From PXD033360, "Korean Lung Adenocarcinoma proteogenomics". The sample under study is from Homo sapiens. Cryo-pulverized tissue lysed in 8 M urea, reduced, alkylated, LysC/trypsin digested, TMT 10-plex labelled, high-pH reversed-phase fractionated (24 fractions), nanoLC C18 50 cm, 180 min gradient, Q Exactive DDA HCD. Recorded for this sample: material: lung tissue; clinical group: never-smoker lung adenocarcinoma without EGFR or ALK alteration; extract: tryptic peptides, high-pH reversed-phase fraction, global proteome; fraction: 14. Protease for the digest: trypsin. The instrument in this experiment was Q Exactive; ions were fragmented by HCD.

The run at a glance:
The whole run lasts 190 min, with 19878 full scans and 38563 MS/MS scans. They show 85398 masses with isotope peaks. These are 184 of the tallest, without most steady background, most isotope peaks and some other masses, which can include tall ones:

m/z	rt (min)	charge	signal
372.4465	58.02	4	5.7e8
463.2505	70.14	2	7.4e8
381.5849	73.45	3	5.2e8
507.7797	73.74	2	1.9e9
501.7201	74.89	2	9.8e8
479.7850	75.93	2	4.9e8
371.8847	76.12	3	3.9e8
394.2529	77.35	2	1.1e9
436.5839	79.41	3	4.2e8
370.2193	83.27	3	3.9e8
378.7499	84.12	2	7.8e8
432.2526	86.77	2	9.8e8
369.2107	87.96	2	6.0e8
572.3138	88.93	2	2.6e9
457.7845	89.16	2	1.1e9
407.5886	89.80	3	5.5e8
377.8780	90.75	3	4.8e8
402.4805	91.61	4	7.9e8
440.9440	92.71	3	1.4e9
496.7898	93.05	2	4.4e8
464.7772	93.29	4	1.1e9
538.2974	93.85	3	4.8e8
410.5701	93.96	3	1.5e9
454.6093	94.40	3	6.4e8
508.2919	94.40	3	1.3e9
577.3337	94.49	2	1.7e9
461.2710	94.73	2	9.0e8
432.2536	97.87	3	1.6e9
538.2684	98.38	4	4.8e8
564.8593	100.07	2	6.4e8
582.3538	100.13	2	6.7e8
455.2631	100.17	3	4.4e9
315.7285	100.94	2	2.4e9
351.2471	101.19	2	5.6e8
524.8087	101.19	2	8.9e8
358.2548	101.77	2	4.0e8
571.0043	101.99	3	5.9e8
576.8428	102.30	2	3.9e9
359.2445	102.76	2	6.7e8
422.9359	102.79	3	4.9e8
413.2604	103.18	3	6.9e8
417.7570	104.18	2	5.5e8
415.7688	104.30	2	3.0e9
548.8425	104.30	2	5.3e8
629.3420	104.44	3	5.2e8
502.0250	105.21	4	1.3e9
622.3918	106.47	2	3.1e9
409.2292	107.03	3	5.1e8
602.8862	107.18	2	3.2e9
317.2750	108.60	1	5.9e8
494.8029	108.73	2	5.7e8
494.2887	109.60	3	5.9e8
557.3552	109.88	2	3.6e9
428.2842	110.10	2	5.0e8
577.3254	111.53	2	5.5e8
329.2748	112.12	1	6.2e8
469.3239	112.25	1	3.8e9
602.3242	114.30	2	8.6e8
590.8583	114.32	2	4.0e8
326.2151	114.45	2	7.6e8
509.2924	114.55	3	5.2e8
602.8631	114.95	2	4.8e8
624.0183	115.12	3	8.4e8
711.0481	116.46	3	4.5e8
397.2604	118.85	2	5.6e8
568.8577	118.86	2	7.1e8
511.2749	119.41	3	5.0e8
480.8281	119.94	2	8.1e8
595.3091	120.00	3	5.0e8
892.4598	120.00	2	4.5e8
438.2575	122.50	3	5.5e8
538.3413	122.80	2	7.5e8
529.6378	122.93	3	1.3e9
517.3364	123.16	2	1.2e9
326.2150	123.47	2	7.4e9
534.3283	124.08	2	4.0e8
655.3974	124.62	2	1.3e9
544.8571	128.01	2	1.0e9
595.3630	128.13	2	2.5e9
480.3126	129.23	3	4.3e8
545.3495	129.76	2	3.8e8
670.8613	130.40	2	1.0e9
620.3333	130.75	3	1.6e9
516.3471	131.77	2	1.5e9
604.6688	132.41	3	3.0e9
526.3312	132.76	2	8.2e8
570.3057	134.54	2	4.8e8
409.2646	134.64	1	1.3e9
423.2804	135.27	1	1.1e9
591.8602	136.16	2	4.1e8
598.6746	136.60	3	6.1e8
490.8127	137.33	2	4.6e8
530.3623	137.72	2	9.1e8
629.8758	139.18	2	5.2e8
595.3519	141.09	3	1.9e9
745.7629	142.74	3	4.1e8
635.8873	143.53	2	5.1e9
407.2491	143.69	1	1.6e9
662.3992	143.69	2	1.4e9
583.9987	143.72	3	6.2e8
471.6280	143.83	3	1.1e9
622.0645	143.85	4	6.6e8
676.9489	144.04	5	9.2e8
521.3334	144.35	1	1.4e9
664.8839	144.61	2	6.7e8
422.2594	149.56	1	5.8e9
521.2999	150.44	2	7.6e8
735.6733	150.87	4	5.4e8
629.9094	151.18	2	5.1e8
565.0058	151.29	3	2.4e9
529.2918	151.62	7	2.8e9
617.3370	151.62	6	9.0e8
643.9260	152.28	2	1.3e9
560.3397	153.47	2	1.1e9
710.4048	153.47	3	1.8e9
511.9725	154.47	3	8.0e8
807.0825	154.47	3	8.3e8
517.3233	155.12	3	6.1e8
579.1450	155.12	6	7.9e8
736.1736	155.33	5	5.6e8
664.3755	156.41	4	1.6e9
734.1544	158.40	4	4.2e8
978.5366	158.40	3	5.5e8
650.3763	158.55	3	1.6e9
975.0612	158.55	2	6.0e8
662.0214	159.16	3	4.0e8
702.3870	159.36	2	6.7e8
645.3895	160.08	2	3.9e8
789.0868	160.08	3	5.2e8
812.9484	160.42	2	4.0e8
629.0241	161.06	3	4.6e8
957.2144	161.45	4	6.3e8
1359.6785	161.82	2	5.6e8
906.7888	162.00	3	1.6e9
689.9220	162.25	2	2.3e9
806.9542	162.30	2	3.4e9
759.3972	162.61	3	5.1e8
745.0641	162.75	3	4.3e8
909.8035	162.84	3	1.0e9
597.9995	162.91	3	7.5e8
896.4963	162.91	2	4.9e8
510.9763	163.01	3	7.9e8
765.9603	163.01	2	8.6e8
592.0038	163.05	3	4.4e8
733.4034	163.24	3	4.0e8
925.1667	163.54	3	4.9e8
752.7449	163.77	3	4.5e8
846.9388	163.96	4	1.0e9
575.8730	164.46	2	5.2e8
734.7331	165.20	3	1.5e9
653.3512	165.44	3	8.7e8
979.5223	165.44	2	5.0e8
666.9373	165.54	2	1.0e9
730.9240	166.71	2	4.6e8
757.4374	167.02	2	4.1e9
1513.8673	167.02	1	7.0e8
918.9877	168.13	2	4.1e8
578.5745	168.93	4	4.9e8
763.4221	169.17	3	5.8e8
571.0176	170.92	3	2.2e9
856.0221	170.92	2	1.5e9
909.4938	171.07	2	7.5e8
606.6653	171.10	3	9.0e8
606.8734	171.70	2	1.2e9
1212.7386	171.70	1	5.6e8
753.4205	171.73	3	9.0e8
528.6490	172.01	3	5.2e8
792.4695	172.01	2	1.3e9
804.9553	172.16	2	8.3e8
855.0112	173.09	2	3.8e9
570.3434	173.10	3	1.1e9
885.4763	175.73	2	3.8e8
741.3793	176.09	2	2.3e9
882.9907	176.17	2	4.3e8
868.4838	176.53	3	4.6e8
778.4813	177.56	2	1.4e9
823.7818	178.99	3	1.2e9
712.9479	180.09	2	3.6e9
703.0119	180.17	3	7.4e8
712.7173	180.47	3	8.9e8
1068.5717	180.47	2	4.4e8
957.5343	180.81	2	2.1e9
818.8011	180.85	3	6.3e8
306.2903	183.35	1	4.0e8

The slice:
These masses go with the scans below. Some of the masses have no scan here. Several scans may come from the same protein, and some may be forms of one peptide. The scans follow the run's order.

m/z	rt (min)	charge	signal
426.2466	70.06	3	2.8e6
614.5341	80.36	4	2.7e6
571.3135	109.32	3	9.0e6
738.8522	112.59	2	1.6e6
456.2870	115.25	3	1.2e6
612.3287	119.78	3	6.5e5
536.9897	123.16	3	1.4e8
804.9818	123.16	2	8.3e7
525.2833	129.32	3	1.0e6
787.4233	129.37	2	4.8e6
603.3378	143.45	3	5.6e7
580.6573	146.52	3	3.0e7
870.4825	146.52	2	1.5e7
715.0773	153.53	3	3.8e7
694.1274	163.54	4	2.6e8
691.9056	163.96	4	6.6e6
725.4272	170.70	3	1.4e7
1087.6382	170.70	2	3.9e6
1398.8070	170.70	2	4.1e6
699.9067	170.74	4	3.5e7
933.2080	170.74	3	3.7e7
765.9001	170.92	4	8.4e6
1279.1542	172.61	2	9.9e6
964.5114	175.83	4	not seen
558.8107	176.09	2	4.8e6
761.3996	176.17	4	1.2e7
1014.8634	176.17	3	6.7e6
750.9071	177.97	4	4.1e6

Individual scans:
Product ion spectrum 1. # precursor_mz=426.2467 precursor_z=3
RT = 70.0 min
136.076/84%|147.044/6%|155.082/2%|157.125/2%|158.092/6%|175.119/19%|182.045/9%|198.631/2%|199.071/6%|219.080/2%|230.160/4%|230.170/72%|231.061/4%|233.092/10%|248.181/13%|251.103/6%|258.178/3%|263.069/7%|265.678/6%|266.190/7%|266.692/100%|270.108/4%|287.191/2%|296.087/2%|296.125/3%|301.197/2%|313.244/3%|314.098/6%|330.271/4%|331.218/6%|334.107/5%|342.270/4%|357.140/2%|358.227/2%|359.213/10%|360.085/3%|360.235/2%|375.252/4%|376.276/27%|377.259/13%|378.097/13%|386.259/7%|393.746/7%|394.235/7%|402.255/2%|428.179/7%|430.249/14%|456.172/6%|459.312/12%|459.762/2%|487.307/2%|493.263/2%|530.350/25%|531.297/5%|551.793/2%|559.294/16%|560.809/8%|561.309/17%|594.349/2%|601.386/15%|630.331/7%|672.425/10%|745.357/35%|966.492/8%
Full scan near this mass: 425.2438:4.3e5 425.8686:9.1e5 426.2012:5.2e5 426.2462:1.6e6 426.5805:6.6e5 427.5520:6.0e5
Assigned peaks: y1 +R (175.119), y2²⁺ +K[TMT6plex] (266.692), y6²⁺ (459.762), b1 +[TMT6plex]-E (359.213), b2 +A (430.249), b3 +E (559.294), b4 +A (630.331), b5 +D (745.357), y1-NH3 (158.092), y2-NH3²⁺ (258.178), a1 (331.218), a2 (402.255), a3 (531.297), whole tag (230.170)
Best hit: [TMT6plex]-EAEADK[TMT6plex]R
Probability correct: 0.98

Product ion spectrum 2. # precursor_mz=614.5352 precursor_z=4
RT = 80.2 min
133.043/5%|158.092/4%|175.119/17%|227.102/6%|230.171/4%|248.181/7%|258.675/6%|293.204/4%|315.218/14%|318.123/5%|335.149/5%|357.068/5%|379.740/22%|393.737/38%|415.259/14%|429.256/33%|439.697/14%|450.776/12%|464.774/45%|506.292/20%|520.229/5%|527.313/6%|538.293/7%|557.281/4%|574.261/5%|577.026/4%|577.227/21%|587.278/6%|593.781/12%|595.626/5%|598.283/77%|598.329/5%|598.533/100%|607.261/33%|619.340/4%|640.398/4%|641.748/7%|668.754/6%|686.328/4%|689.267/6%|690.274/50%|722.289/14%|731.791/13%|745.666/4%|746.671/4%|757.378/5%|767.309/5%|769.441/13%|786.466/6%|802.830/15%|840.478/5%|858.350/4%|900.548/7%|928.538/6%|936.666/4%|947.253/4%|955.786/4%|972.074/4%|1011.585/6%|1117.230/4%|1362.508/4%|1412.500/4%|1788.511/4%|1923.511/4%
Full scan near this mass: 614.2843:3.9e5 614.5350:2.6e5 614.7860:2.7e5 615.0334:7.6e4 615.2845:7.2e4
Assigned peaks: y1 +R (175.119), y2 +C[Carbamidomethyl] (335.149), y4 +GQ (520.229), y5 +S (607.261), y6 +D (722.289), y7²⁺ +R (439.697), y9²⁺ +C[Carbamidomethyl]D (577.227), y10²⁺ +E (641.748), y11²⁺ +P (690.274), b5 (786.466), b5²⁺ (393.737), b6²⁺ +A (429.256), b7 +A (928.538), b7²⁺ (464.774), b8²⁺ +M[Oxidation] (538.293), y1-NH3 (158.092), y2-NH3 (318.123), y11-NH3 (1362.508), b3-NH3 (527.313), b4-NH3 (640.398), b5-NH3 (769.441), b6-NH3 (840.478), a7 (900.548), p-CH4SO⁴⁺ (598.283), internal-PE (227.102), immonium C(cam) (133.043), whole tag (230.171), p-CH4SO⁴⁺+i (598.533)
Best hit: [TMT6plex]-RGTIEAAM[Oxidation]PEC[Carbamidomethyl]DRDSGQC[Carbamidomethyl]R at M+1
Probability correct: 0.99

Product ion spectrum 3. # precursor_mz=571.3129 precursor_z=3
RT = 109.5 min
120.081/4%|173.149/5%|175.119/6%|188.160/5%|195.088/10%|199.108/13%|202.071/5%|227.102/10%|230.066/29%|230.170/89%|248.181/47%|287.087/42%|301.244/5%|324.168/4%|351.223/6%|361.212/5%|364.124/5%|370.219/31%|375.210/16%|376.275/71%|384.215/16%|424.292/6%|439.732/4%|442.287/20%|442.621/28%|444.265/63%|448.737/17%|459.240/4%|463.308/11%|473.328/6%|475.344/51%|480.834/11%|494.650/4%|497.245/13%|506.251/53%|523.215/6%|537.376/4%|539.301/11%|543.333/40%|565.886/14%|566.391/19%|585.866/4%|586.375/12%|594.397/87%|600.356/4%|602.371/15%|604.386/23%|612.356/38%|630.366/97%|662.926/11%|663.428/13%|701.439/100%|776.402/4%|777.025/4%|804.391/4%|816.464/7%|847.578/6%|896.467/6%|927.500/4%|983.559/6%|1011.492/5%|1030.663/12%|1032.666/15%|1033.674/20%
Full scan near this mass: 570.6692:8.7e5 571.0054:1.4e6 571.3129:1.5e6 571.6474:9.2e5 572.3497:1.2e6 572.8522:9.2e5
Assigned peaks: y1 +K[TMT6plex] (376.275), y2 +V (475.344), y3 +E (604.386), y4 +P (701.439), y4²⁺ (351.223), y5 +D (816.464), b2 +[TMT6plex]-VD (444.265), b3 +V (543.333), b4 +S (630.366), b5²⁺ +H (384.215), b6 +E (896.467), b6²⁺ (448.737), b7 +D (1011.492), b7²⁺ (506.251), y3-H2O (586.375), y6-H2O (927.500), b4-H2O (612.356), b5-H2O²⁺ (375.210), b6-H2O²⁺ (439.732), b7-H2O²⁺ (497.245), a1 (301.244), a4 (602.371), internal-PE-CO (199.108), internal-PE (227.102), internal-VSH (324.168), whole tag (230.170)
Best hit: [TMT6plex]-VDVSHEDPEVK[TMT6plex]
Probability correct: 0.99

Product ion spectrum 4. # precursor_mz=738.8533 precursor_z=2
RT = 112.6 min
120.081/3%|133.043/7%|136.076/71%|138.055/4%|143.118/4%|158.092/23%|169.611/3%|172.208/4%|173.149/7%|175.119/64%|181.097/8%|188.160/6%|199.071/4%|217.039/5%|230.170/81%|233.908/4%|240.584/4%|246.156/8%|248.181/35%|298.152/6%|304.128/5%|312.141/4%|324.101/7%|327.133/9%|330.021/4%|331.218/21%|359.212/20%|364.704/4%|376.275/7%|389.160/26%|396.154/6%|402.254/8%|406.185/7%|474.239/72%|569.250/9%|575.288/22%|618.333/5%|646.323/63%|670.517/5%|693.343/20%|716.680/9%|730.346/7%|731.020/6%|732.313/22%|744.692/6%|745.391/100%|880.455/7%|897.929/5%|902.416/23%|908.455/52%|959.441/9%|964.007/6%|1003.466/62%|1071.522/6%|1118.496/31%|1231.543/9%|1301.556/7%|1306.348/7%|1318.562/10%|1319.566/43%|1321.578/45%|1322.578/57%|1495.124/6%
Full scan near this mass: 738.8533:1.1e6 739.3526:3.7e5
Assigned peaks: y1 +R (175.119), y2 +A (246.156), y3 +C[Carbamidomethyl] (406.185), y4 +Y (569.250), y5 +Y (732.313), y7 +AV (902.416), y8 +T (1003.466), y9 +D (1118.496), b1 +[TMT6plex]-E (359.212), b2 +D (474.239), b3 +T (575.288), b4 +A (646.323), b5 +V (745.391), b6 +Y (908.455), b7 +Y (1071.522), b8 +C[Carbamidomethyl] (1231.543), y1-NH3 (158.092), y3-NH3 (389.160), a1 (331.218), a4 (618.333), a6 (880.455), p-NH3²⁺ (730.346), internal-YC[Carbamidomethyl] (324.101), internal-YY (327.133), immonium C(cam) (133.043), immonium Y (136.076), whole tag (230.170)
Best hit: [TMT6plex]-EDTAVYYC[Carbamidomethyl]AR
Probability correct: 0.99

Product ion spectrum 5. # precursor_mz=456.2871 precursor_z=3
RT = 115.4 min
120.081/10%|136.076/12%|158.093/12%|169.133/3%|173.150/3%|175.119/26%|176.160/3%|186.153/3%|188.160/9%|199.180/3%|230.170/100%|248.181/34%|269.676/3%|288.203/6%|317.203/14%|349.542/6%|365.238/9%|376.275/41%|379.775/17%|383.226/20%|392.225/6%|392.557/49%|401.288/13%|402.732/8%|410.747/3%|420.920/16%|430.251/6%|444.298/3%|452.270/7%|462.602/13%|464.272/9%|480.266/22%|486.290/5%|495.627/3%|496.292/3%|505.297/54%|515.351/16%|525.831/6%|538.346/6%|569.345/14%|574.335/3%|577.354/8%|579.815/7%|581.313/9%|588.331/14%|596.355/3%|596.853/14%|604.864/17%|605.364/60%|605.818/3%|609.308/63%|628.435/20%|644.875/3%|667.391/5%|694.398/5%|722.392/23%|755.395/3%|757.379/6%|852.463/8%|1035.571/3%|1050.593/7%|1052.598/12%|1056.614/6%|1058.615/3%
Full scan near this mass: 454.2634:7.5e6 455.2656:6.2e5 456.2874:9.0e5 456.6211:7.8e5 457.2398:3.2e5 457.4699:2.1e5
Assigned peaks: y1 +K[TMT6plex] (376.275), y4²⁺ +LIR (379.775), y5²⁺ +E (444.298), y6²⁺ +Y (525.831), b1 +[TMT6plex]-S (317.203), b2 +Y (480.266), b3 +E (609.308), b4 +L (722.392), b6²⁺ +IR (496.292), y2-NH3 (515.351), y3-NH3 (628.435), a2 (452.270), a3 (581.313), a4 (694.398), immonium Y (136.076), whole tag (230.170)
Best hit: [TMT6plex]-SYELIRK[TMT6plex]
Probability correct: 0.98

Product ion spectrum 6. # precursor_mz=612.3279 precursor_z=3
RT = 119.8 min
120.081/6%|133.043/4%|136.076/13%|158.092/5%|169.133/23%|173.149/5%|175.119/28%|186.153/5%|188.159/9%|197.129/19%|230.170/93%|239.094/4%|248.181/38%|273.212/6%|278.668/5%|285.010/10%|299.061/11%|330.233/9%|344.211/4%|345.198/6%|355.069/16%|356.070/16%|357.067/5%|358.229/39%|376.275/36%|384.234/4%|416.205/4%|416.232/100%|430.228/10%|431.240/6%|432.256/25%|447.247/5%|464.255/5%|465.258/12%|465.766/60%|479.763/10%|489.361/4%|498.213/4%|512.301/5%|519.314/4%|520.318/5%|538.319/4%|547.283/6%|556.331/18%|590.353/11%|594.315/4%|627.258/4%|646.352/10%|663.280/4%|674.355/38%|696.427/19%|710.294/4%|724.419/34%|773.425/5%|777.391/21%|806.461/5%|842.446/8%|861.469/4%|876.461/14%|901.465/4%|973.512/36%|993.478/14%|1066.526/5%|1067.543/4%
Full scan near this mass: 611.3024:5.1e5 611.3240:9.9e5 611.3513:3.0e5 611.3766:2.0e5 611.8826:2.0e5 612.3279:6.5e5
Assigned peaks: y1 +R (175.119), y4 +LSG (432.256), y5 +D (547.283), y6 +V (646.352), y7 +M (777.391), y8 +V (876.461), y9 +P (973.512), b1 +[TMT6plex]-Q (358.229), b3 +PT (556.331), b5 +PA (724.419), b6 +H (861.469), b6²⁺ (431.240), y1-NH3 (158.092), b3-H2O (538.319), a1 (330.233), a5 (696.427), whole tag (230.170)
Best hit: [TMT6plex]-QPTPAHPVMVDLSGR at M+1
Probability correct: 0.90

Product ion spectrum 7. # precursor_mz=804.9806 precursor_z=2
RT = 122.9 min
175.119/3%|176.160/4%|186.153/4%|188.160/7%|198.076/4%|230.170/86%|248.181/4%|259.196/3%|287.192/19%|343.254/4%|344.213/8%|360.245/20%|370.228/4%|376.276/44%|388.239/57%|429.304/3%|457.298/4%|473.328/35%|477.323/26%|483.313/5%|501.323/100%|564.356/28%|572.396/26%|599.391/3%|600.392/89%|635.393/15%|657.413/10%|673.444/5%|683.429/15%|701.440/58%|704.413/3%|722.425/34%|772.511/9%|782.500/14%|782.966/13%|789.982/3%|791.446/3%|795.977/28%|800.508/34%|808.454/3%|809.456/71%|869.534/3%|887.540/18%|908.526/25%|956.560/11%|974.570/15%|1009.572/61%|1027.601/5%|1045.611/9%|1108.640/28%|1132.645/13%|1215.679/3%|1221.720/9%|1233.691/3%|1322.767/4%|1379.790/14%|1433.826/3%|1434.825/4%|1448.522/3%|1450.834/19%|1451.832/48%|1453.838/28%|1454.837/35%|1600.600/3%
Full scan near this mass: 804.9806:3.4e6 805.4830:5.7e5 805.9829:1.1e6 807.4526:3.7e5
Assigned peaks: y1 +K[TMT6plex] (376.276), y2 +T (477.323), y3 +S (564.356), y4 +A (635.393), y5 +S (722.425), y6 +S (809.456), y7 +V (908.526), y8 +T (1009.572), y9 +V (1108.640), y10 +L (1221.720), y11 +T (1322.767), b1 +[TMT6plex]-G (287.192), b2 +T (388.239), b3 +L (501.323), b4 +V (600.392), b5 +T (701.440), b6 +V (800.508), b7 +S (887.540), b8 +S (974.570), b9 +A (1045.611), b10 +S (1132.645), b11 +T (1233.691), y5-H2O (704.413), y6-H2O (791.446), b2-H2O (370.228), b3-H2O (483.313), b5-H2O (683.429), b6-H2O (782.500), b7-H2O (869.534), b8-H2O (956.560), b9-H2O (1027.601), b11-H2O (1215.679), a1 (259.196), a2 (360.245), a3 (473.328), a4 (572.396), a5 (673.444), a6 (772.511), p-H2O²⁺ (795.977), whole tag (230.170)
Best hit: [TMT6plex]-GTLVTVSSASTK[TMT6plex]
Probability correct: 0.99

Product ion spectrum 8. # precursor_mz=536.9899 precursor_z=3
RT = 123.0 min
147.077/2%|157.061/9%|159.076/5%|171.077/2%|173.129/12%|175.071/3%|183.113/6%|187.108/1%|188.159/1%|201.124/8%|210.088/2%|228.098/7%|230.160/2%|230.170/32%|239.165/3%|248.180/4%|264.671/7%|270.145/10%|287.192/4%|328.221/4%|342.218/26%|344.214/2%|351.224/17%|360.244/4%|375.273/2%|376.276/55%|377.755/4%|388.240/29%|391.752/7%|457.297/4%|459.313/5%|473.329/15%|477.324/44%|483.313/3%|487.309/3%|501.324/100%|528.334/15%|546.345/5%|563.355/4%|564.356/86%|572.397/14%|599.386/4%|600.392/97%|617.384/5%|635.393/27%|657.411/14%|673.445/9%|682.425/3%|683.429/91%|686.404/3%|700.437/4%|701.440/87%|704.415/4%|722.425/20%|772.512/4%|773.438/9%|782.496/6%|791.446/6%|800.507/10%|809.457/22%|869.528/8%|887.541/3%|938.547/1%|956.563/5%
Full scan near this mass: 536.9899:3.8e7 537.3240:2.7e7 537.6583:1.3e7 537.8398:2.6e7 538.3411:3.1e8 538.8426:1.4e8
The same neutral mass as scan 7, in a different charge state and at about the same time. Shared peaks include scan 7's b6, b7, y1, y2, y3, y4, y5 and y6.
Assigned peaks: y1 +K[TMT6plex] (376.276), y2 +T (477.324), y2²⁺ (239.165), y3 +S (564.356), y4 +A (635.393), y5 +S (722.425), y6 +S (809.457), b1 +[TMT6plex]-G (287.192), b2 +T (388.240), b3 +L (501.324), b4 +V (600.392), b5 +T (701.440), b6 +V (800.507), b7 +S (887.541), y2-H2O (459.313), y2-H2O²⁺ (230.160), y3-H2O (546.345), y4-H2O (617.384), y5-H2O (704.415), y6-H2O (791.446), b3-H2O (483.313), b5-H2O (683.429), b6-H2O (782.496), b7-H2O (869.528), b8-H2O (956.563), a2 (360.244), a3 (473.329), a4 (572.397), a5 (673.445), a6 (772.512), internal-SS-CO (147.077), internal-SS-H2O (157.061), internal-SA (159.076), internal-VT-CO (173.129), internal-SS (175.071), internal-VT-H2O (183.113), internal-VS (187.108), internal-VT (201.124), whole tag (230.170)
Best hit: [TMT6plex]-GTLVTVSSASTK[TMT6plex]
Probability correct: 0.99

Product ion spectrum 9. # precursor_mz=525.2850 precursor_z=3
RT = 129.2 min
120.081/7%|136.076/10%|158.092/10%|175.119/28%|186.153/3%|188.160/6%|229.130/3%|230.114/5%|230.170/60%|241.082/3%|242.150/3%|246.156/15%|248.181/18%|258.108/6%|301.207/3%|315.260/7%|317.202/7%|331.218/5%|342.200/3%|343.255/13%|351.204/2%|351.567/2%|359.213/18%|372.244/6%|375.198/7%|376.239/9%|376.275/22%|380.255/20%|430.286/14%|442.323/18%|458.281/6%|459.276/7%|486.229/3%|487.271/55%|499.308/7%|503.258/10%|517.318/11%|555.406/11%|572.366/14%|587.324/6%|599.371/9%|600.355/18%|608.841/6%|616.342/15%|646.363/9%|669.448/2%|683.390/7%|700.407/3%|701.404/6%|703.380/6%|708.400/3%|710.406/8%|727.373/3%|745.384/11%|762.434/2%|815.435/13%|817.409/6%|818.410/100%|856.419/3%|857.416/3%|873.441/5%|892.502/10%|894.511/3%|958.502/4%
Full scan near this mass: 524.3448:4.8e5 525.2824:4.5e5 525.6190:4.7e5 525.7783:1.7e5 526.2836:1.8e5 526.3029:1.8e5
Assigned peaks: y1 +R (175.119), y2 +A (246.156), y3 +E (375.198), y4 +Q (503.258), y5 +L (616.342), y6 +E (745.384), y7 +Q (873.441), b1 +[TMT6plex]-E (359.213), b2 +Q (487.271), b3 +L (600.355), b4 +T (701.404), b6 +QE (958.502), y1-NH3 (158.092), y2-NH3 (229.130), y4-NH3 (486.229), y6-H2O (727.373), y7-NH3 (856.419), b4-H2O (683.390), a1 (331.218), a2 (459.276), a3 (572.366), whole tag (230.170), y7-NH3+i (857.416)
Best hit: [TMT6plex]-EQLTQELQEAR
Probability correct: 0.99

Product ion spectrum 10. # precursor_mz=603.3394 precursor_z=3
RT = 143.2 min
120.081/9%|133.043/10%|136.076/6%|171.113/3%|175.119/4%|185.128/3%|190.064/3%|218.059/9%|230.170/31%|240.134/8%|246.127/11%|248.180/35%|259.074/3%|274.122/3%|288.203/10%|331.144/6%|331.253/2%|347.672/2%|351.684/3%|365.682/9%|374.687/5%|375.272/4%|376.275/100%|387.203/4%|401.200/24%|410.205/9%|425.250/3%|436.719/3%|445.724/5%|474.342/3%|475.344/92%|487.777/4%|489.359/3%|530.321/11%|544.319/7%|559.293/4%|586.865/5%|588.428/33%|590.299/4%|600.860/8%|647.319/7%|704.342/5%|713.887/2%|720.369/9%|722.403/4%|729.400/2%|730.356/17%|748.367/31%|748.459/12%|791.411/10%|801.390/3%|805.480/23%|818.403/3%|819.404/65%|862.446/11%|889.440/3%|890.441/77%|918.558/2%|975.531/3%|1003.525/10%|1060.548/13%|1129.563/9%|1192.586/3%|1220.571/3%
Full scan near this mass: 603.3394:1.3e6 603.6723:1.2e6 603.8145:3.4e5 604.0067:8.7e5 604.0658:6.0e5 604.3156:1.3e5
Assigned peaks: y1 +K[TMT6plex] (376.275), y2 +V (475.344), y3 +L (588.428), y4 +C[Carbamidomethyl] (748.459), y5 +G (805.480), y6 +L (918.558), b4 (590.299), b5 +G (647.319), b6 +T (748.367), b7 +A (819.404), b8 +A (890.441), b9 +L (1003.525), b10 +G (1060.548), b11 +C[Carbamidomethyl] (1220.571), b6-H2O (730.356), b7-H2O (801.390), a6 (720.369), a7 (791.411), a8 (862.446), a9 (975.531), a11 (1192.586), internal-LG (171.113), internal-AL (185.128), internal-GC[Carbamidomethyl]-CO (190.064), internal-GC[Carbamidomethyl] (218.059), internal-C[Carbamidomethyl]L-CO (246.127), internal-C[Carbamidomethyl]L (274.122), internal-LGC[Carbamidomethyl] (331.144), immonium C(cam) (133.043), whole tag (230.170)
Best hit: [TMT6plex]-STS[Formyl]GGTAALGC[Carbamidomethyl]LVK[TMT6plex]
Probability correct: 0.35
Also possible: [TMT6plex]-S[Formyl]TSGGTAALGC[Carbamidomethyl]LVK[TMT6plex], 0.30; [TMT6plex]-ST[Formyl]SGGTAALGC[Carbamidomethyl]LVK[TMT6plex], 0.25
Too few site-determining ions to place the modification firmly.

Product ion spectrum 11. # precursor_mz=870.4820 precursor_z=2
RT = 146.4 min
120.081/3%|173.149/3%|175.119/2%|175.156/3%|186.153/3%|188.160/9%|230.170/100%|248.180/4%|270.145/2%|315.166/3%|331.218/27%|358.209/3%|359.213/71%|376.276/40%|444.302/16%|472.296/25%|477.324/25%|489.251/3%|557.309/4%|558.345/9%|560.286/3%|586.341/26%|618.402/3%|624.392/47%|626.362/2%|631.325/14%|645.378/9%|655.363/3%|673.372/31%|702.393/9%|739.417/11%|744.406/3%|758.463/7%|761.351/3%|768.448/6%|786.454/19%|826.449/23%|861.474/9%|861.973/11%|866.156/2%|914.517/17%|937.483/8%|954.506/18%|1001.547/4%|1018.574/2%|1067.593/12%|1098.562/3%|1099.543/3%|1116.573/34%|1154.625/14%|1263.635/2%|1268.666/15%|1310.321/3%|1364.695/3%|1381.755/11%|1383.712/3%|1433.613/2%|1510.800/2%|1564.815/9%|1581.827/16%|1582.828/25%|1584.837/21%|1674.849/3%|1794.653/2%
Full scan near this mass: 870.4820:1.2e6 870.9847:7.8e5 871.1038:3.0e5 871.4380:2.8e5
Assigned peaks: y1 +K[TMT6plex] (376.276), y2 +T (477.324), y3 +F (624.392), y4 +D (739.417), y5 +S (826.449), y6 +Q (954.506), y7 +L (1067.593), y8 +S (1154.625), y9 +N (1268.666), y10 +I (1381.755), b1 +[TMT6plex]-E (359.213), b2 +I (472.296), b3 +N (586.341), b4 +S (673.372), b5 +L (786.454), b6 +Q (914.517), b7 +S (1001.547), b8 +D (1116.573), b9 +F (1263.635), b10 +T (1364.695), y6-NH3 (937.483), b4-H2O (655.363), b5-H2O (768.448), b8-H2O (1098.562), b8-NH3 (1099.543), a1 (331.218), a2 (444.302), a3 (558.345), a4 (645.378), a5 (758.463), p-H2O²⁺ (861.474), p-NH3²⁺ (861.973), internal-INS (315.166), immonium F (120.081), whole tag (230.170)
Best hit: [TMT6plex]-EINSLQSDFTK[TMT6plex]
Probability correct: 0.99

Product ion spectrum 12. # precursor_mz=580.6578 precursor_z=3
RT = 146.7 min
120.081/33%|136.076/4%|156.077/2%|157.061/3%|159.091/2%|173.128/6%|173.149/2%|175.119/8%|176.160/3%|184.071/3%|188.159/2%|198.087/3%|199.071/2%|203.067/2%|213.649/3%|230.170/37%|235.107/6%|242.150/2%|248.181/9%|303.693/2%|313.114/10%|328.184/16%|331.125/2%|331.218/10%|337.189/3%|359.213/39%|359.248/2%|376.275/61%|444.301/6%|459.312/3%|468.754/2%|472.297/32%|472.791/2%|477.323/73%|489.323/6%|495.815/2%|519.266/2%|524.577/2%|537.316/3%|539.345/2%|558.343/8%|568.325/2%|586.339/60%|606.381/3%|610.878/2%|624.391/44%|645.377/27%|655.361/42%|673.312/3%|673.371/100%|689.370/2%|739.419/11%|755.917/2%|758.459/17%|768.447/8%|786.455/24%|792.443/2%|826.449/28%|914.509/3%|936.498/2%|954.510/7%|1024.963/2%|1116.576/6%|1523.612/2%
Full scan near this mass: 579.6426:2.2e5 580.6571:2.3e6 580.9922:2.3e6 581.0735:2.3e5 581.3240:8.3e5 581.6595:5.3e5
Same neutral mass as scan 11, in a different charge state and at about the same time. Shared peaks include scan 11's b6, b8, y1, y2, y3, y4, y5 and y6.
Assigned peaks: y1 +K[TMT6plex] (376.275), y2 +T (477.323), y3 +F (624.391), y4 +D (739.419), y5 +S (826.449), y6 +Q (954.510), b1 +[TMT6plex]-E (359.213), b2 +I (472.297), b3 +N (586.339), b4 +S (673.371), b5 +L (786.455), b6 +Q (914.509), b8 +SD (1116.576), y1-NH3 (359.248), y2-H2O (459.312), y3-H2O (606.381), y3-H2O²⁺ (303.693), y6-H2O (936.498), y6-H2O²⁺ (468.754), b3-H2O (568.325), b4-H2O (655.361), b5-H2O (768.447), a1 (331.218), a2 (444.301), a3 (558.343), a4 (645.377), a5 (758.459), internal-SD (203.067), internal-LQ (242.150), internal-QSD-H2O (313.114), internal-QSD (331.125), immonium F (120.081), whole tag (230.170)
Best hit: [TMT6plex]-EINSLQSDFTK[TMT6plex]
Probability correct: 0.99

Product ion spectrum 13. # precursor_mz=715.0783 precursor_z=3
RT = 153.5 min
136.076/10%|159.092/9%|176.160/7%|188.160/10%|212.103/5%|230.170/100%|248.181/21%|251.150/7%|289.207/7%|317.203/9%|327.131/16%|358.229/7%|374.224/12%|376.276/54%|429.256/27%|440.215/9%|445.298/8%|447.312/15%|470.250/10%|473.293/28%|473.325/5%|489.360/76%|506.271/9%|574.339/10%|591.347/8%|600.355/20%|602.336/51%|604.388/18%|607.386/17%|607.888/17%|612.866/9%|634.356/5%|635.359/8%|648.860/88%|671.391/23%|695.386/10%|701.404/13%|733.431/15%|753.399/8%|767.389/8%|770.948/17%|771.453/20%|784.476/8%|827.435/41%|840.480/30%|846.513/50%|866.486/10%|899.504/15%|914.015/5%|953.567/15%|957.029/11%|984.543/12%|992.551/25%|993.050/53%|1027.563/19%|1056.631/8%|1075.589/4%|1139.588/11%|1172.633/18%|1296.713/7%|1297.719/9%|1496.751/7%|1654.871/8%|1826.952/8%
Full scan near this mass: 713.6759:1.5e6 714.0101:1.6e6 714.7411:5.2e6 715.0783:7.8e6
Assigned peaks: y1 +K[TMT6plex] (376.276), y2 +L (489.360), y3 +D (604.388), y4 +E (733.431), y5 +L (846.513), y7 +ND (1075.589), y8 +P (1172.633), y11²⁺ +VRL (770.948), b1 +[TMT6plex]-S (317.203), b2 +G (374.224), b3 +V (473.293), b4 +E (602.336), b5 +V (701.404), b6²⁺ +R (429.256), b9²⁺ +LPN (591.347), b10 +D (1296.713), b10²⁺ (648.860), b13²⁺ +LED (827.435), y9-H2O²⁺ (634.356), b6-NH3 (840.480), b7-NH3 (953.567), a1 (289.207), a3 (445.298), a4 (574.339), internal-PN (212.103), internal-PND (327.131), internal-LPND (440.215), whole tag (230.170), y11²⁺+i (771.453), b10+i (1297.719)
Best hit: [TMT6plex]-SGVEVRLPNDLEDLK[TMT6plex] at M+1
Probability correct: 0.99

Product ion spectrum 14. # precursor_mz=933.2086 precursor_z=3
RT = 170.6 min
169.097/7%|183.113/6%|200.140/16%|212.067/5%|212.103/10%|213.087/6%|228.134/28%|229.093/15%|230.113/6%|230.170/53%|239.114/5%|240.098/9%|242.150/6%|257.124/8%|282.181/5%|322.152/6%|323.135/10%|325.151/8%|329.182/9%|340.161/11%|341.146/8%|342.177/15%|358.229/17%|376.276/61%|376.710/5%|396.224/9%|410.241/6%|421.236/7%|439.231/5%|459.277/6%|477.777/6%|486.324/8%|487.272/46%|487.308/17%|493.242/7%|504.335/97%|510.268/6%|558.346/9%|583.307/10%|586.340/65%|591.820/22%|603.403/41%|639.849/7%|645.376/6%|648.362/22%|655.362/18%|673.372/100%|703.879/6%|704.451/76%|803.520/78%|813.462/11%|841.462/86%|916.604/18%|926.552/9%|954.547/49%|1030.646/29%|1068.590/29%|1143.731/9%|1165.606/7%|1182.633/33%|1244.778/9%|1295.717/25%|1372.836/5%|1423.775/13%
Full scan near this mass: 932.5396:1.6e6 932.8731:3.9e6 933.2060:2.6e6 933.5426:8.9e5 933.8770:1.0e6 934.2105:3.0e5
Assigned peaks: y1 +K[TMT6plex] (376.276), y2 +Q (504.335), y3 +V (603.403), y4 +T (704.451), y5 +V (803.520), y6 +I (916.604), y7 +N (1030.646), y8 +L (1143.731), y9 +T (1244.778), y10 +Q (1372.836), b1 +[TMT6plex]-Q (358.229), b2 +E (487.272), b3 +V (586.340), b4 +S (673.372), b6 +PA (841.462), b7 +L (954.547), b8 +N (1068.590), b9 +N (1182.633), b10 +L (1295.717), b11 +Q (1423.775), y2-H2O (486.324), y2-NH3 (487.308), b4-H2O (655.362), b9-NH3 (1165.606), a2 (459.277), a3 (558.346), a4 (645.376), a6 (813.462), a7 (926.552), internal-PA (169.097), internal-LN-CO (200.140), internal-QT-H2O (212.103), internal-LN (228.134), internal-NN (229.093), internal-QT (230.113), internal-LQ (242.150), internal-QQ (257.124), internal-PAL (282.181), internal-TLN (329.182), internal-LNN (342.177), internal-PALN (396.224), internal-PALNN (510.268), whole tag (230.170)
Best hit: [TMT6plex]-QEVSPALNNLQQTLNIVTVQK[TMT6plex] at M+2
Probability correct: 0.99

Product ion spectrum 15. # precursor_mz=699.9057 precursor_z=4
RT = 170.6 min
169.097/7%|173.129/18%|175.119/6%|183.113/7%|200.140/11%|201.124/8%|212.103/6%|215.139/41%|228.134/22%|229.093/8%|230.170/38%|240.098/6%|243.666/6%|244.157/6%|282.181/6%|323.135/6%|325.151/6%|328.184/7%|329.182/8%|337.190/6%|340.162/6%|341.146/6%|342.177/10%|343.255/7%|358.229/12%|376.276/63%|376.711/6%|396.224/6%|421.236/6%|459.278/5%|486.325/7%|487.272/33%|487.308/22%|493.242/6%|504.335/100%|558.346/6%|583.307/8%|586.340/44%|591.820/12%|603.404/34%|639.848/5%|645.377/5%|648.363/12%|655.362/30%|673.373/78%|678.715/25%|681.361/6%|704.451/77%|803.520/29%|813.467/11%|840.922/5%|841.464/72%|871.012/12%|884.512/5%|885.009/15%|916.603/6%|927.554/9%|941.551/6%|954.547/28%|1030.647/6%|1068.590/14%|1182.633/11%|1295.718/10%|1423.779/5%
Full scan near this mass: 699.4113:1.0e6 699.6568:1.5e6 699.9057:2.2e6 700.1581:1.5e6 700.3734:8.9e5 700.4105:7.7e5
Assigned peaks: y1 +K[TMT6plex] (376.276), y2 +Q (504.335), y3 +V (603.404), y4 +T (704.451), y5 +V (803.520), y6 +I (916.603), y7 +N (1030.647), b1 +[TMT6plex]-Q (358.229), b2 +E (487.272), b3 +V (586.340), b4 +S (673.373), b6 +PA (841.464), b7 +L (954.547), b8 +N (1068.590), b9 +N (1182.633), b10 +L (1295.718), b11 +Q (1423.779), y2-H2O (486.325), y2-NH3 (487.308), y2-NH3²⁺ (244.157), b4-H2O (655.362), a2 (459.278), a3 (558.346), a4 (645.377), a6 (813.467), internal-PA (169.097), internal-VT-CO (173.129), internal-VT-H2O (183.113), internal-LN-CO (200.140), internal-VT (201.124), internal-TL (215.139), internal-LN (228.134), internal-NN (229.093), internal-PAL (282.181), internal-TLN (329.182), internal-LNN (342.177), internal-PALN (396.224), whole tag (230.170)
Best hit: [TMT6plex]-QEVSPALNNLQQTLNIVTVQK[TMT6plex] at M+1
Probability correct: 0.98

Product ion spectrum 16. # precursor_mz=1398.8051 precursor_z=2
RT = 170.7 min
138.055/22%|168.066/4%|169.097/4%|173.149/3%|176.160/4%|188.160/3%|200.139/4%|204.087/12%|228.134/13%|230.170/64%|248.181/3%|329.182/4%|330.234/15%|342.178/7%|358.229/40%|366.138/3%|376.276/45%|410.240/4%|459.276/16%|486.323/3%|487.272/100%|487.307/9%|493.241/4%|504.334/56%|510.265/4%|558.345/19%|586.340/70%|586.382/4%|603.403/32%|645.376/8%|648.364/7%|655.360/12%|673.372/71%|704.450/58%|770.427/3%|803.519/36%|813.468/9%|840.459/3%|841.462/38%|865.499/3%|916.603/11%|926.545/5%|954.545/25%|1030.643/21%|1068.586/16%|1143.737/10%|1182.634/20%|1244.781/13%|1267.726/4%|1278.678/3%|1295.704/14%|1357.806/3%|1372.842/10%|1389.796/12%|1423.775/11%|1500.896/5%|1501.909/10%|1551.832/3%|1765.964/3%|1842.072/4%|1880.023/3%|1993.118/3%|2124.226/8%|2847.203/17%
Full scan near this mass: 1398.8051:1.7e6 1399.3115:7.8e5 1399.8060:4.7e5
Assigned peaks: y1 +K[TMT6plex] (376.276), y2 +Q (504.334), y3 +V (603.403), y4 +T (704.450), y5 +V (803.519), y6 +I (916.603), y7 +N (1030.643), y8 +L (1143.737), y9 +T (1244.781), y10 +Q (1372.842), y11 +Q (1500.896), y14 +NNL (1842.072), b1 +[TMT6plex]-Q (358.229), b2 +E (487.272), b3 +V (586.340), b4 +S (673.372), b5 +P (770.427), b6 +A (841.462), b7 +L (954.545), b8 +N (1068.586), b9 +N (1182.634), b11 +LQ (1423.775), b12 +Q (1551.832), b14 +TL (1765.964), b15 +N (1880.023), y2-H2O (486.323), y2-NH3 (487.307), y3-NH3 (586.382), b4-H2O (655.360), b10-NH3 (1278.678), a1 (330.234), a2 (459.276), a3 (558.345), a4 (645.376), a6 (813.468), a7 (926.545), p-NH3²⁺ (1389.796), internal-PA (169.097), internal-LN-CO (200.139), internal-LN (228.134), internal-TLN (329.182), internal-LNN (342.178), internal-PALNN (510.265), whole tag (230.170), y11+i (1501.909)
Best hit: [TMT6plex]-QEVSPALNNLQQTLNIVTVQK[TMT6plex] at M+1
Probability correct: 0.99

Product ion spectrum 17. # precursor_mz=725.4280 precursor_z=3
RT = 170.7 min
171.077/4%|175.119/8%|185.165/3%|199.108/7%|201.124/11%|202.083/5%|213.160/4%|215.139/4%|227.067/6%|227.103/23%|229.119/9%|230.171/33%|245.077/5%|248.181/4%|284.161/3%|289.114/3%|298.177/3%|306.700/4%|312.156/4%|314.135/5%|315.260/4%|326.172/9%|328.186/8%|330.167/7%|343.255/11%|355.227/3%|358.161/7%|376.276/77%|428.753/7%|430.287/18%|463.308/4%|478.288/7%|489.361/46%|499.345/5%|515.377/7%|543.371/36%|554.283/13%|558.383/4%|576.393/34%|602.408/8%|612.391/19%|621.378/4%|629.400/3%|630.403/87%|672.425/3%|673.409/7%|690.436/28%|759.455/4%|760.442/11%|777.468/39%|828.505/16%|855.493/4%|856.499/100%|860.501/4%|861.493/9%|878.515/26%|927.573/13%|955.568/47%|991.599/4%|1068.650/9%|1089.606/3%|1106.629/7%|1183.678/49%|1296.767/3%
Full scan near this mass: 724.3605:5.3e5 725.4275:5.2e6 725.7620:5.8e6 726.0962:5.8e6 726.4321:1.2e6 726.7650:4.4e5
Assigned peaks: y1 +K[TMT6plex] (376.276), y2 +L (489.361), y3 +S (576.393), y4 +N (690.436), y5 +S (777.468), y6 +T (878.515), y7 +L (991.599), y8 +D (1106.629), b1 +[TMT6plex]-L (343.255), b2 +S (430.287), b3 +L (543.371), b4 +S (630.403), b6 +PE (856.499), b7 +V (955.568), b8 +L (1068.650), b9 +D (1183.678), b10 +L (1296.767), y3-H2O (558.383), y4-H2O (672.425), y4-NH3 (673.409), y5-H2O (759.455), y5-NH3 (760.442), y6-H2O (860.501), y6-NH3 (861.493), y8-NH3 (1089.606), b4-H2O (612.391), a1 (315.260), a3 (515.377), a4 (602.408), a6 (828.505), a7 (927.573), internal-VL-CO (185.165), internal-PE-CO (199.108), internal-SL (201.124), internal-SN (202.083), internal-VL (213.160), internal-LT (215.139), internal-PE (227.103), internal-EV (229.119), internal-SNS (289.114), internal-LSP (298.177), internal-DLT-H2O (312.156), internal-SPE (314.135), internal-PEV (326.172), internal-VLD (328.186), internal-DLT (330.167), internal-PEVLD (554.283), whole tag (230.171)
Best hit: [TMT6plex]-LSLSPEVLDLTSNSLK[TMT6plex]
Probability correct: 0.99

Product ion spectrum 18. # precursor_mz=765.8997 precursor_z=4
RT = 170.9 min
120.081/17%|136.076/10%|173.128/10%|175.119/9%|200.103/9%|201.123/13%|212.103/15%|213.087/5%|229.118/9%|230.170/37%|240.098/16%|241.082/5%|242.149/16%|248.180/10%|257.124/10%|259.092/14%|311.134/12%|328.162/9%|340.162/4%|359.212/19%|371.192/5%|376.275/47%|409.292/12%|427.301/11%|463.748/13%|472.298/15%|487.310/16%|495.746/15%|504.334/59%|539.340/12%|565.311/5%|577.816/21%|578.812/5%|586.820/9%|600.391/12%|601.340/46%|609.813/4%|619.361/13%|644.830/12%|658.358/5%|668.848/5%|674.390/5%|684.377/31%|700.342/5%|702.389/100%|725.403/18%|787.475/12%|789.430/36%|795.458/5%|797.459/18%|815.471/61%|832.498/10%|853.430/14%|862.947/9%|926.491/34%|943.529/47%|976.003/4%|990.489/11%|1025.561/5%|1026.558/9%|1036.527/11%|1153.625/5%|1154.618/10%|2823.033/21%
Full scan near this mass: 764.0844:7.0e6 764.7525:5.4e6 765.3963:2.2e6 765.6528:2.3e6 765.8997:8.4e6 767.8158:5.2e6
Assigned peaks: y1 +K[TMT6plex] (376.275), y3 +GA (504.334), y4 +D (619.361), y6 +SM[Oxidation] (853.430), y7 +H (990.489), y7²⁺ (495.746), y10²⁺ +AQV (644.830), b1 +[TMT6plex]-E (359.212), b2 +L (472.298), b3 +E (601.340), b4 +T (702.389), b5 +L (815.471), b6 +Q (943.529), y3-NH3 (487.310), y6-CH4SO (789.430), y7-CH4SO (926.491), y7-CH4SO²⁺ (463.748), y8-CH4SO (1025.561), y11-NH3²⁺ (700.342), b4-H2O (684.377), b5-H2O (797.459), b8-H2O (1154.618), a4 (674.390), a5 (787.475), internal-TV-CO (173.128), internal-QA (200.103), internal-TV (201.123), internal-VE (229.118), internal-EE-H2O (241.082), internal-LQ (242.149), internal-QQ (257.124), internal-EE (259.092), internal-QAQ (328.162), internal-ELQ (371.192), whole tag (230.170), y8-CH4SO+i (1026.558)
Best hit: [TMT6plex]-ELETLQQTVEELQAQVHSM[Oxidation]DGAK[TMT6plex] at M+2
Probability correct: 0.95

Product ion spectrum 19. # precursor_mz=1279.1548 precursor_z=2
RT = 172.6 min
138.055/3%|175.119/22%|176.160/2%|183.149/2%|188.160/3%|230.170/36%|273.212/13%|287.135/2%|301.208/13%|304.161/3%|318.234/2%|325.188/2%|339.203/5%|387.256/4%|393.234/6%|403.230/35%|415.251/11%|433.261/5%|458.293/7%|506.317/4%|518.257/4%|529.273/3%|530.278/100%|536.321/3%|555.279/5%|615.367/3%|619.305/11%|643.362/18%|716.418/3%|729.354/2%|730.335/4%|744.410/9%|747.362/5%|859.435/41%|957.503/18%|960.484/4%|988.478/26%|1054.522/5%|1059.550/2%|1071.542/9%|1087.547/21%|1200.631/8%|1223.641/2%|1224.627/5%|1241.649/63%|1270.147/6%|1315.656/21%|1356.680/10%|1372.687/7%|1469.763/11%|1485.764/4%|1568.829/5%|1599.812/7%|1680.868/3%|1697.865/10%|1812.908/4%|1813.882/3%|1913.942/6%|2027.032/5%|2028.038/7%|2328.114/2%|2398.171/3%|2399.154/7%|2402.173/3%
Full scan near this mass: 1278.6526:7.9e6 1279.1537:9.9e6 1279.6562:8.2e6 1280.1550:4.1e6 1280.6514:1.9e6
Assigned peaks: y1 +R (175.119), y2 +E (304.161), y3 +V (403.230), y4 +D (518.257), y5 +T (619.305), y6 +Q (747.362), y8 +PI (957.503), y9 +N (1071.542), y11 +GL (1241.649), y12 +D (1356.680), y13 +L (1469.763), y14 +V (1568.829), y15 +E (1697.865), y16 +D (1812.908), y17 +T (1913.942), y18 +I (2027.032), b1 +[TMT6plex]-A (301.208), b2 +N (415.251), b3 +D (530.278), b4 +I (643.362), b5 +T (744.410), b6 +D (859.435), b7 +E (988.478), b8 +V (1087.547), b9 +L (1200.631), b10 +D (1315.656), b11 +G (1372.687), b12 +L (1485.764), b13 +N (1599.812), y2-NH3 (287.135), y6-H2O (729.354), y6-NH3 (730.335), y9-NH3 (1054.522), y11-H2O (1223.641), y11-NH3 (1224.627), a1 (273.212), a2 (387.256), a4 (615.367), a5 (716.418), a7 (960.484), a8 (1059.550), p-NH3²⁺ (1270.147), internal-LNP (325.188), internal-PIQ (339.203), internal-PIQTD (555.279), whole tag (230.170), y18+i (2028.038)
Best hit: [TMT6plex]-ANDITDEVLDGLNPIQTDVER at M+1
Probability correct: 0.99

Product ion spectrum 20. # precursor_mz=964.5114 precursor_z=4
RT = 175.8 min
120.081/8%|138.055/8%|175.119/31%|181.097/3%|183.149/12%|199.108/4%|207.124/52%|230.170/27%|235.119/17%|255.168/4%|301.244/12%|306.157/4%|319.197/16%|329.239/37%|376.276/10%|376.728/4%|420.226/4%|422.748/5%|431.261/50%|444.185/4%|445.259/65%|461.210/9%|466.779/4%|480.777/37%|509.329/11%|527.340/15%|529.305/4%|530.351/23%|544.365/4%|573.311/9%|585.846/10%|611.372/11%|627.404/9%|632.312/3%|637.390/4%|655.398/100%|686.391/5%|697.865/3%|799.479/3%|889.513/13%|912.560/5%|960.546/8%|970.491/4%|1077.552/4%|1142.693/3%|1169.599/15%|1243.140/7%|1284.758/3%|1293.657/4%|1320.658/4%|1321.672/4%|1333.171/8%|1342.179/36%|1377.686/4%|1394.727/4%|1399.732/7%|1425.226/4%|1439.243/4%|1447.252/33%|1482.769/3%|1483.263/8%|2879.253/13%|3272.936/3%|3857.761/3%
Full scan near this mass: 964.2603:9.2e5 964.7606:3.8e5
Assigned peaks: y1 +R (175.119), y4 +NGD (461.210), y12 (1394.727), y12²⁺ (697.865), y21²⁺ (1169.599), y22²⁺ +F (1243.140), y23²⁺ +T (1293.657), y24²⁺ +P (1342.179), y26²⁺ +PI (1447.252), y27²⁺ +A (1482.769), b1 +[TMT6plex]-V (329.239), b3 +PT (527.340), b4 +Q (655.398), b6 +PH (889.513), b6²⁺ (445.259), b7 +A (960.546), b7²⁺ (480.777), b8²⁺ +P (529.305), b9²⁺ +I (585.846), y4-NH3 (444.185), y12-NH3 (1377.686), y24-H2O²⁺ (1333.171), b3-H2O (509.329), b4-H2O (637.390), a1 (301.244), a4 (627.404), internal-PT-H2O (181.097), internal-PT (199.108), internal-PH-CO (207.124), internal-PH (235.119), internal-PHA (306.157), internal-PTQPHA (632.312), immonium F (120.081), whole tag (230.170), y27²⁺+i (1483.263)
Best hit: [TMT6plex]-VPTQPHAPIPTFGQTIQTTVDRGLLFFAENGDR at M+2
Probability correct: 0.90

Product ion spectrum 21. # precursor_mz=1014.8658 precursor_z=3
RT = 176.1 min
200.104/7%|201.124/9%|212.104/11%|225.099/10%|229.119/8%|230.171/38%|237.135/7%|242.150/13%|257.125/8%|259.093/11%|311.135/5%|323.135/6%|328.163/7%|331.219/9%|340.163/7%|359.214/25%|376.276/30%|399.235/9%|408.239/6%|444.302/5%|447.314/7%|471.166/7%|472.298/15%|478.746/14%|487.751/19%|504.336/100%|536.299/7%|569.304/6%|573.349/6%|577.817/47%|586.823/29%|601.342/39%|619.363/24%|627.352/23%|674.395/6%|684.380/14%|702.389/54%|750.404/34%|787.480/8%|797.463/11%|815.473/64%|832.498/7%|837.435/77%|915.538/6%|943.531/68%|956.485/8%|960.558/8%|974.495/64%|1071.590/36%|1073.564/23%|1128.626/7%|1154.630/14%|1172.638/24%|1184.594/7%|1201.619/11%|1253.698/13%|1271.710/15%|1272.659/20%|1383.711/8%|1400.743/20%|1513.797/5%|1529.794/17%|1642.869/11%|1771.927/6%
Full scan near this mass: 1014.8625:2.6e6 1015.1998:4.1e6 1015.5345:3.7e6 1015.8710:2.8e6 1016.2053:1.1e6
Assigned peaks: y1 +K[TMT6plex] (376.276), y2 +A (447.314), y3 +G (504.336), y4 +D (619.363), y5 +M (750.404), y6 +S (837.435), y7 +H (974.495), y7²⁺ (487.751), y8 +V (1073.564), y9 +Q (1201.619), y10 +A (1272.659), y12 +LQ (1513.797), b1 +[TMT6plex]-E (359.214), b2 +L (472.298), b3 +E (601.342), b4 +T (702.389), b5 +L (815.473), b6 +Q (943.531), b7 +Q (1071.590), b8 +T (1172.638), b9 +V (1271.710), b10 +E (1400.743), b11 +E (1529.794), b12 +L (1642.869), y7-H2O (956.485), y7-H2O²⁺ (478.746), y9-NH3 (1184.594), b4-H2O (684.380), b5-H2O (797.463), b8-H2O (1154.630), b9-H2O (1253.698), a1 (331.219), a2 (444.302), a3 (573.349), a4 (674.395), a5 (787.480), a6 (915.538), internal-QA (200.104), internal-TV (201.124), internal-HS (225.099), internal-VE (229.119), internal-VH (237.135), internal-LQ (242.150), internal-QQ (257.125), internal-EE (259.093), internal-QAQ (328.163), internal-HSMD (471.166), whole tag (230.171)
Best hit: [TMT6plex]-ELETLQQTVEELQAQVHSMDGAK[TMT6plex]
Probability correct: 0.99

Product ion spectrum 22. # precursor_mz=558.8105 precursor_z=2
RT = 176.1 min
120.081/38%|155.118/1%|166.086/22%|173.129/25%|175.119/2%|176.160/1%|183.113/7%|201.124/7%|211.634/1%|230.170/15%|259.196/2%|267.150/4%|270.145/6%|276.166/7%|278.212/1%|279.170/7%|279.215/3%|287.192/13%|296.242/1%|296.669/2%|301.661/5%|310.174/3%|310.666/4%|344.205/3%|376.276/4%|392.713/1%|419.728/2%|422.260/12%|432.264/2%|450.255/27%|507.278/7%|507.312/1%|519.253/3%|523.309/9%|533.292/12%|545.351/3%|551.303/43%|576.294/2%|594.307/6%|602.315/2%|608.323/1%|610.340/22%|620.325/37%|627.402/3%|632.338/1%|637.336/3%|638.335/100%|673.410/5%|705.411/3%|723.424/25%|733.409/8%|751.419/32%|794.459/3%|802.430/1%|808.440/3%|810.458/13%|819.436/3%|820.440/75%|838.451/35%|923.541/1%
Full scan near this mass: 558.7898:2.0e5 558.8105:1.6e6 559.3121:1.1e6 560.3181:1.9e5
Assigned peaks: y1 +F (166.086), y2 +L (279.170), b1 +[TMT6plex]-G (287.192), b2 +Y (450.255), b3 +T (551.303), b4 +S (638.335), b5 +L (751.419), b6 +S (838.451), b3-H2O (533.292), b4-H2O (620.325), b5-H2O (733.409), b6-H2O (820.440), a1 (259.196), a2 (422.260), a3 (523.309), a4 (610.340), a5 (723.424), a6 (810.458), internal-SL-CO (173.129), internal-SL-H2O (183.113), internal-SL (201.124), immonium F (120.081), whole tag (230.170)
Best hit: [TMT6plex]-GYTSLSLF
Probability correct: 0.99

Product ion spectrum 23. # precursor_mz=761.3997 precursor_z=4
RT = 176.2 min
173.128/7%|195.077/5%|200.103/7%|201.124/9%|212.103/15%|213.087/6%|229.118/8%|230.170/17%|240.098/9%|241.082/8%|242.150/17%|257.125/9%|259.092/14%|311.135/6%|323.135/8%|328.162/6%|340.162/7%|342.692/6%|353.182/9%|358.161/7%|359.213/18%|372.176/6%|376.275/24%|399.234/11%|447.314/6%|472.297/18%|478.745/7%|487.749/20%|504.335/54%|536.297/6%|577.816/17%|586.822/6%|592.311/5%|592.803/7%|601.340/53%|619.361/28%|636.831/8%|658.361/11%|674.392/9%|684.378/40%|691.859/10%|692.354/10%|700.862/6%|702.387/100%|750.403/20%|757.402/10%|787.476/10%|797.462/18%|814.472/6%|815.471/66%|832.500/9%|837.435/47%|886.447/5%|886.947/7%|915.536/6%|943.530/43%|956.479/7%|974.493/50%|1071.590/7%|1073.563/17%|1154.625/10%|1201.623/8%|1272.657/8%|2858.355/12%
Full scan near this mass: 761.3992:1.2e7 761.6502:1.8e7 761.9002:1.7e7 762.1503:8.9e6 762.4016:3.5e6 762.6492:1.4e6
The same neutral mass as scan 21, at another charge and at about the same time. Recurring here: scan 21's y4, y5, y6, y7, y7²⁺, y8, y9 and y10.
Assigned peaks: y1 +K[TMT6plex] (376.275), y2 +A (447.314), y3 +G (504.335), y4 +D (619.361), y5 +M (750.403), y6 +S (837.435), y7 +H (974.493), y7²⁺ (487.749), y8 +V (1073.563), y9 +Q (1201.623), y10 +A (1272.657), y10²⁺ (636.831), y11²⁺ +Q (700.862), y12²⁺ +L (757.402), y14²⁺ +EE (886.447), b1 +[TMT6plex]-E (359.213), b2 +L (472.297), b3 +E (601.340), b4 +T (702.387), b5 +L (815.471), b6 +Q (943.530), b7 +Q (1071.590), y7-H2O (956.479), y7-H2O²⁺ (478.745), y9-H2O²⁺ (592.311), y9-NH3²⁺ (592.803), y11-H2O²⁺ (691.859), y11-NH3²⁺ (692.354), b4-H2O (684.378), b5-H2O (797.462), b8-H2O (1154.625), a4 (674.392), a5 (787.476), a6 (915.536), internal-TV-CO (173.128), internal-QA (200.103), internal-TV (201.124), internal-VE (229.118), internal-EE-H2O (241.082), internal-LQ (242.150), internal-QQ (257.125), internal-EE (259.092), internal-QAQ (328.162), internal-VEE (358.161), internal-EEL (372.176), whole tag (230.170), y14²⁺+i (886.947)
Best hit: [TMT6plex]-ELETLQQTVEELQAQVHSMDGAK[TMT6plex]
Probability correct: 0.99

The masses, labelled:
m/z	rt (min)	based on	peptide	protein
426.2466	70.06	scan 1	[TMT6plex]-EAEADK[TMT6plex]R	LAMA3
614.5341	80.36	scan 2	[TMT6plex]-RGTIEAAM[Oxidation]PEC[Carbamidomethyl]DRDSGQC[Carbamidomethyl]R at M+1	LAMA3
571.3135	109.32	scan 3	[TMT6plex]-VDVSHEDPEVK[TMT6plex]	Immunoglobulin gamma-1 heavy chain (P0DOX5) (or a close relative)
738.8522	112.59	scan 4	[TMT6plex]-EDTAVYYC[Carbamidomethyl]AR	Immunoglobulin gamma-1 heavy chain (P0DOX5) (or a close relative)
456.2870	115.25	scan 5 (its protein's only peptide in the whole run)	[TMT6plex]-SYELIRK[TMT6plex]	ITPK1 (rests on one peptide)
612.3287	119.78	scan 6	[TMT6plex]-QPTPAHPVMVDLSGR at M+1	LAMA3
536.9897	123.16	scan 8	[TMT6plex]-GTLVTVSSASTK[TMT6plex]	Immunoglobulin gamma-1 heavy chain (P0DOX5)
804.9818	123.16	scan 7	[TMT6plex]-GTLVTVSSASTK[TMT6plex]	Immunoglobulin gamma-1 heavy chain (P0DOX5)
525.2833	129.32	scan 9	[TMT6plex]-EQLTQELQEAR	GRIPAP1
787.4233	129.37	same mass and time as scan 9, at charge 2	[TMT6plex]-EQLTQELQEAR	GRIPAP1
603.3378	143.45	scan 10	[TMT6plex]-STS[Formyl]GGTAALGC[Carbamidomethyl]LVK[TMT6plex] (site uncertain)	Immunoglobulin gamma-1 heavy chain (P0DOX5) (or a close relative)
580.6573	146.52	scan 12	[TMT6plex]-EINSLQSDFTK[TMT6plex]	LAMA3
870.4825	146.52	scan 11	[TMT6plex]-EINSLQSDFTK[TMT6plex]	LAMA3
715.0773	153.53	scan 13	[TMT6plex]-SGVEVRLPNDLEDLK[TMT6plex] at M+1	LAMA3
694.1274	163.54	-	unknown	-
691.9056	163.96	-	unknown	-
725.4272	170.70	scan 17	[TMT6plex]-LSLSPEVLDLTSNSLK[TMT6plex]	LAMA3
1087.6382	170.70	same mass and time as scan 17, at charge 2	[TMT6plex]-LSLSPEVLDLTSNSLK[TMT6plex]	LAMA3
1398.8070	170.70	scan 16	[TMT6plex]-QEVSPALNNLQQTLNIVTVQK[TMT6plex] at M+1	LAMA3
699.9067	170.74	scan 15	[TMT6plex]-QEVSPALNNLQQTLNIVTVQK[TMT6plex] at M+1	LAMA3
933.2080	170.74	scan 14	[TMT6plex]-QEVSPALNNLQQTLNIVTVQK[TMT6plex] at M+2	LAMA3
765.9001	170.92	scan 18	[TMT6plex]-ELETLQQTVEELQAQVHSM[Oxidation]DGAK[TMT6plex] at M+2	GRIPAP1
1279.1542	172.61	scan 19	[TMT6plex]-ANDITDEVLDGLNPIQTDVER at M+1	LAMA3
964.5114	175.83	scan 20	[TMT6plex]-VPTQPHAPIPTFGQTIQTTVDRGLLFFAENGDR at M+2	LAMA3
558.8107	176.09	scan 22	[TMT6plex]-GYTSLSLF	LAMA3
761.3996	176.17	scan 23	[TMT6plex]-ELETLQQTVEELQAQVHSMDGAK[TMT6plex]	GRIPAP1
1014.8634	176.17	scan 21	[TMT6plex]-ELETLQQTVEELQAQVHSMDGAK[TMT6plex]	GRIPAP1
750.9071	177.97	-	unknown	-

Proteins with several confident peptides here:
- Scans 1, 2, 6, 11, 12, 13, 14, 15, 16, 17, 19, 20 and 22: 10 peptides of Laminin subunit alpha-3 (LAMA3, Q16787). These scans cover residues 926-940, 1361-1379, 1991-1997, 2072-2082, 2239-2259, 2295-2315, 2397-2419, 2611-2643 and 2904-2919 of its 3333 residues.
- Scans 3, 4, 7, 8 and 10: 4 peptides of Immunoglobulin gamma-1 heavy chain (P0DOX5). These scans cover residues 89-98, 112-123, 136-149 and 266-276 of its 449 residues. 3 of the peptides could also come from a close relative.
- Scans 9, 18, 21 and 23: 2 peptides of GRIP1-associated protein 1 (GRIPAP1, Q4V328). These scans cover residues 413-423 and 500-522 of its 841 residues.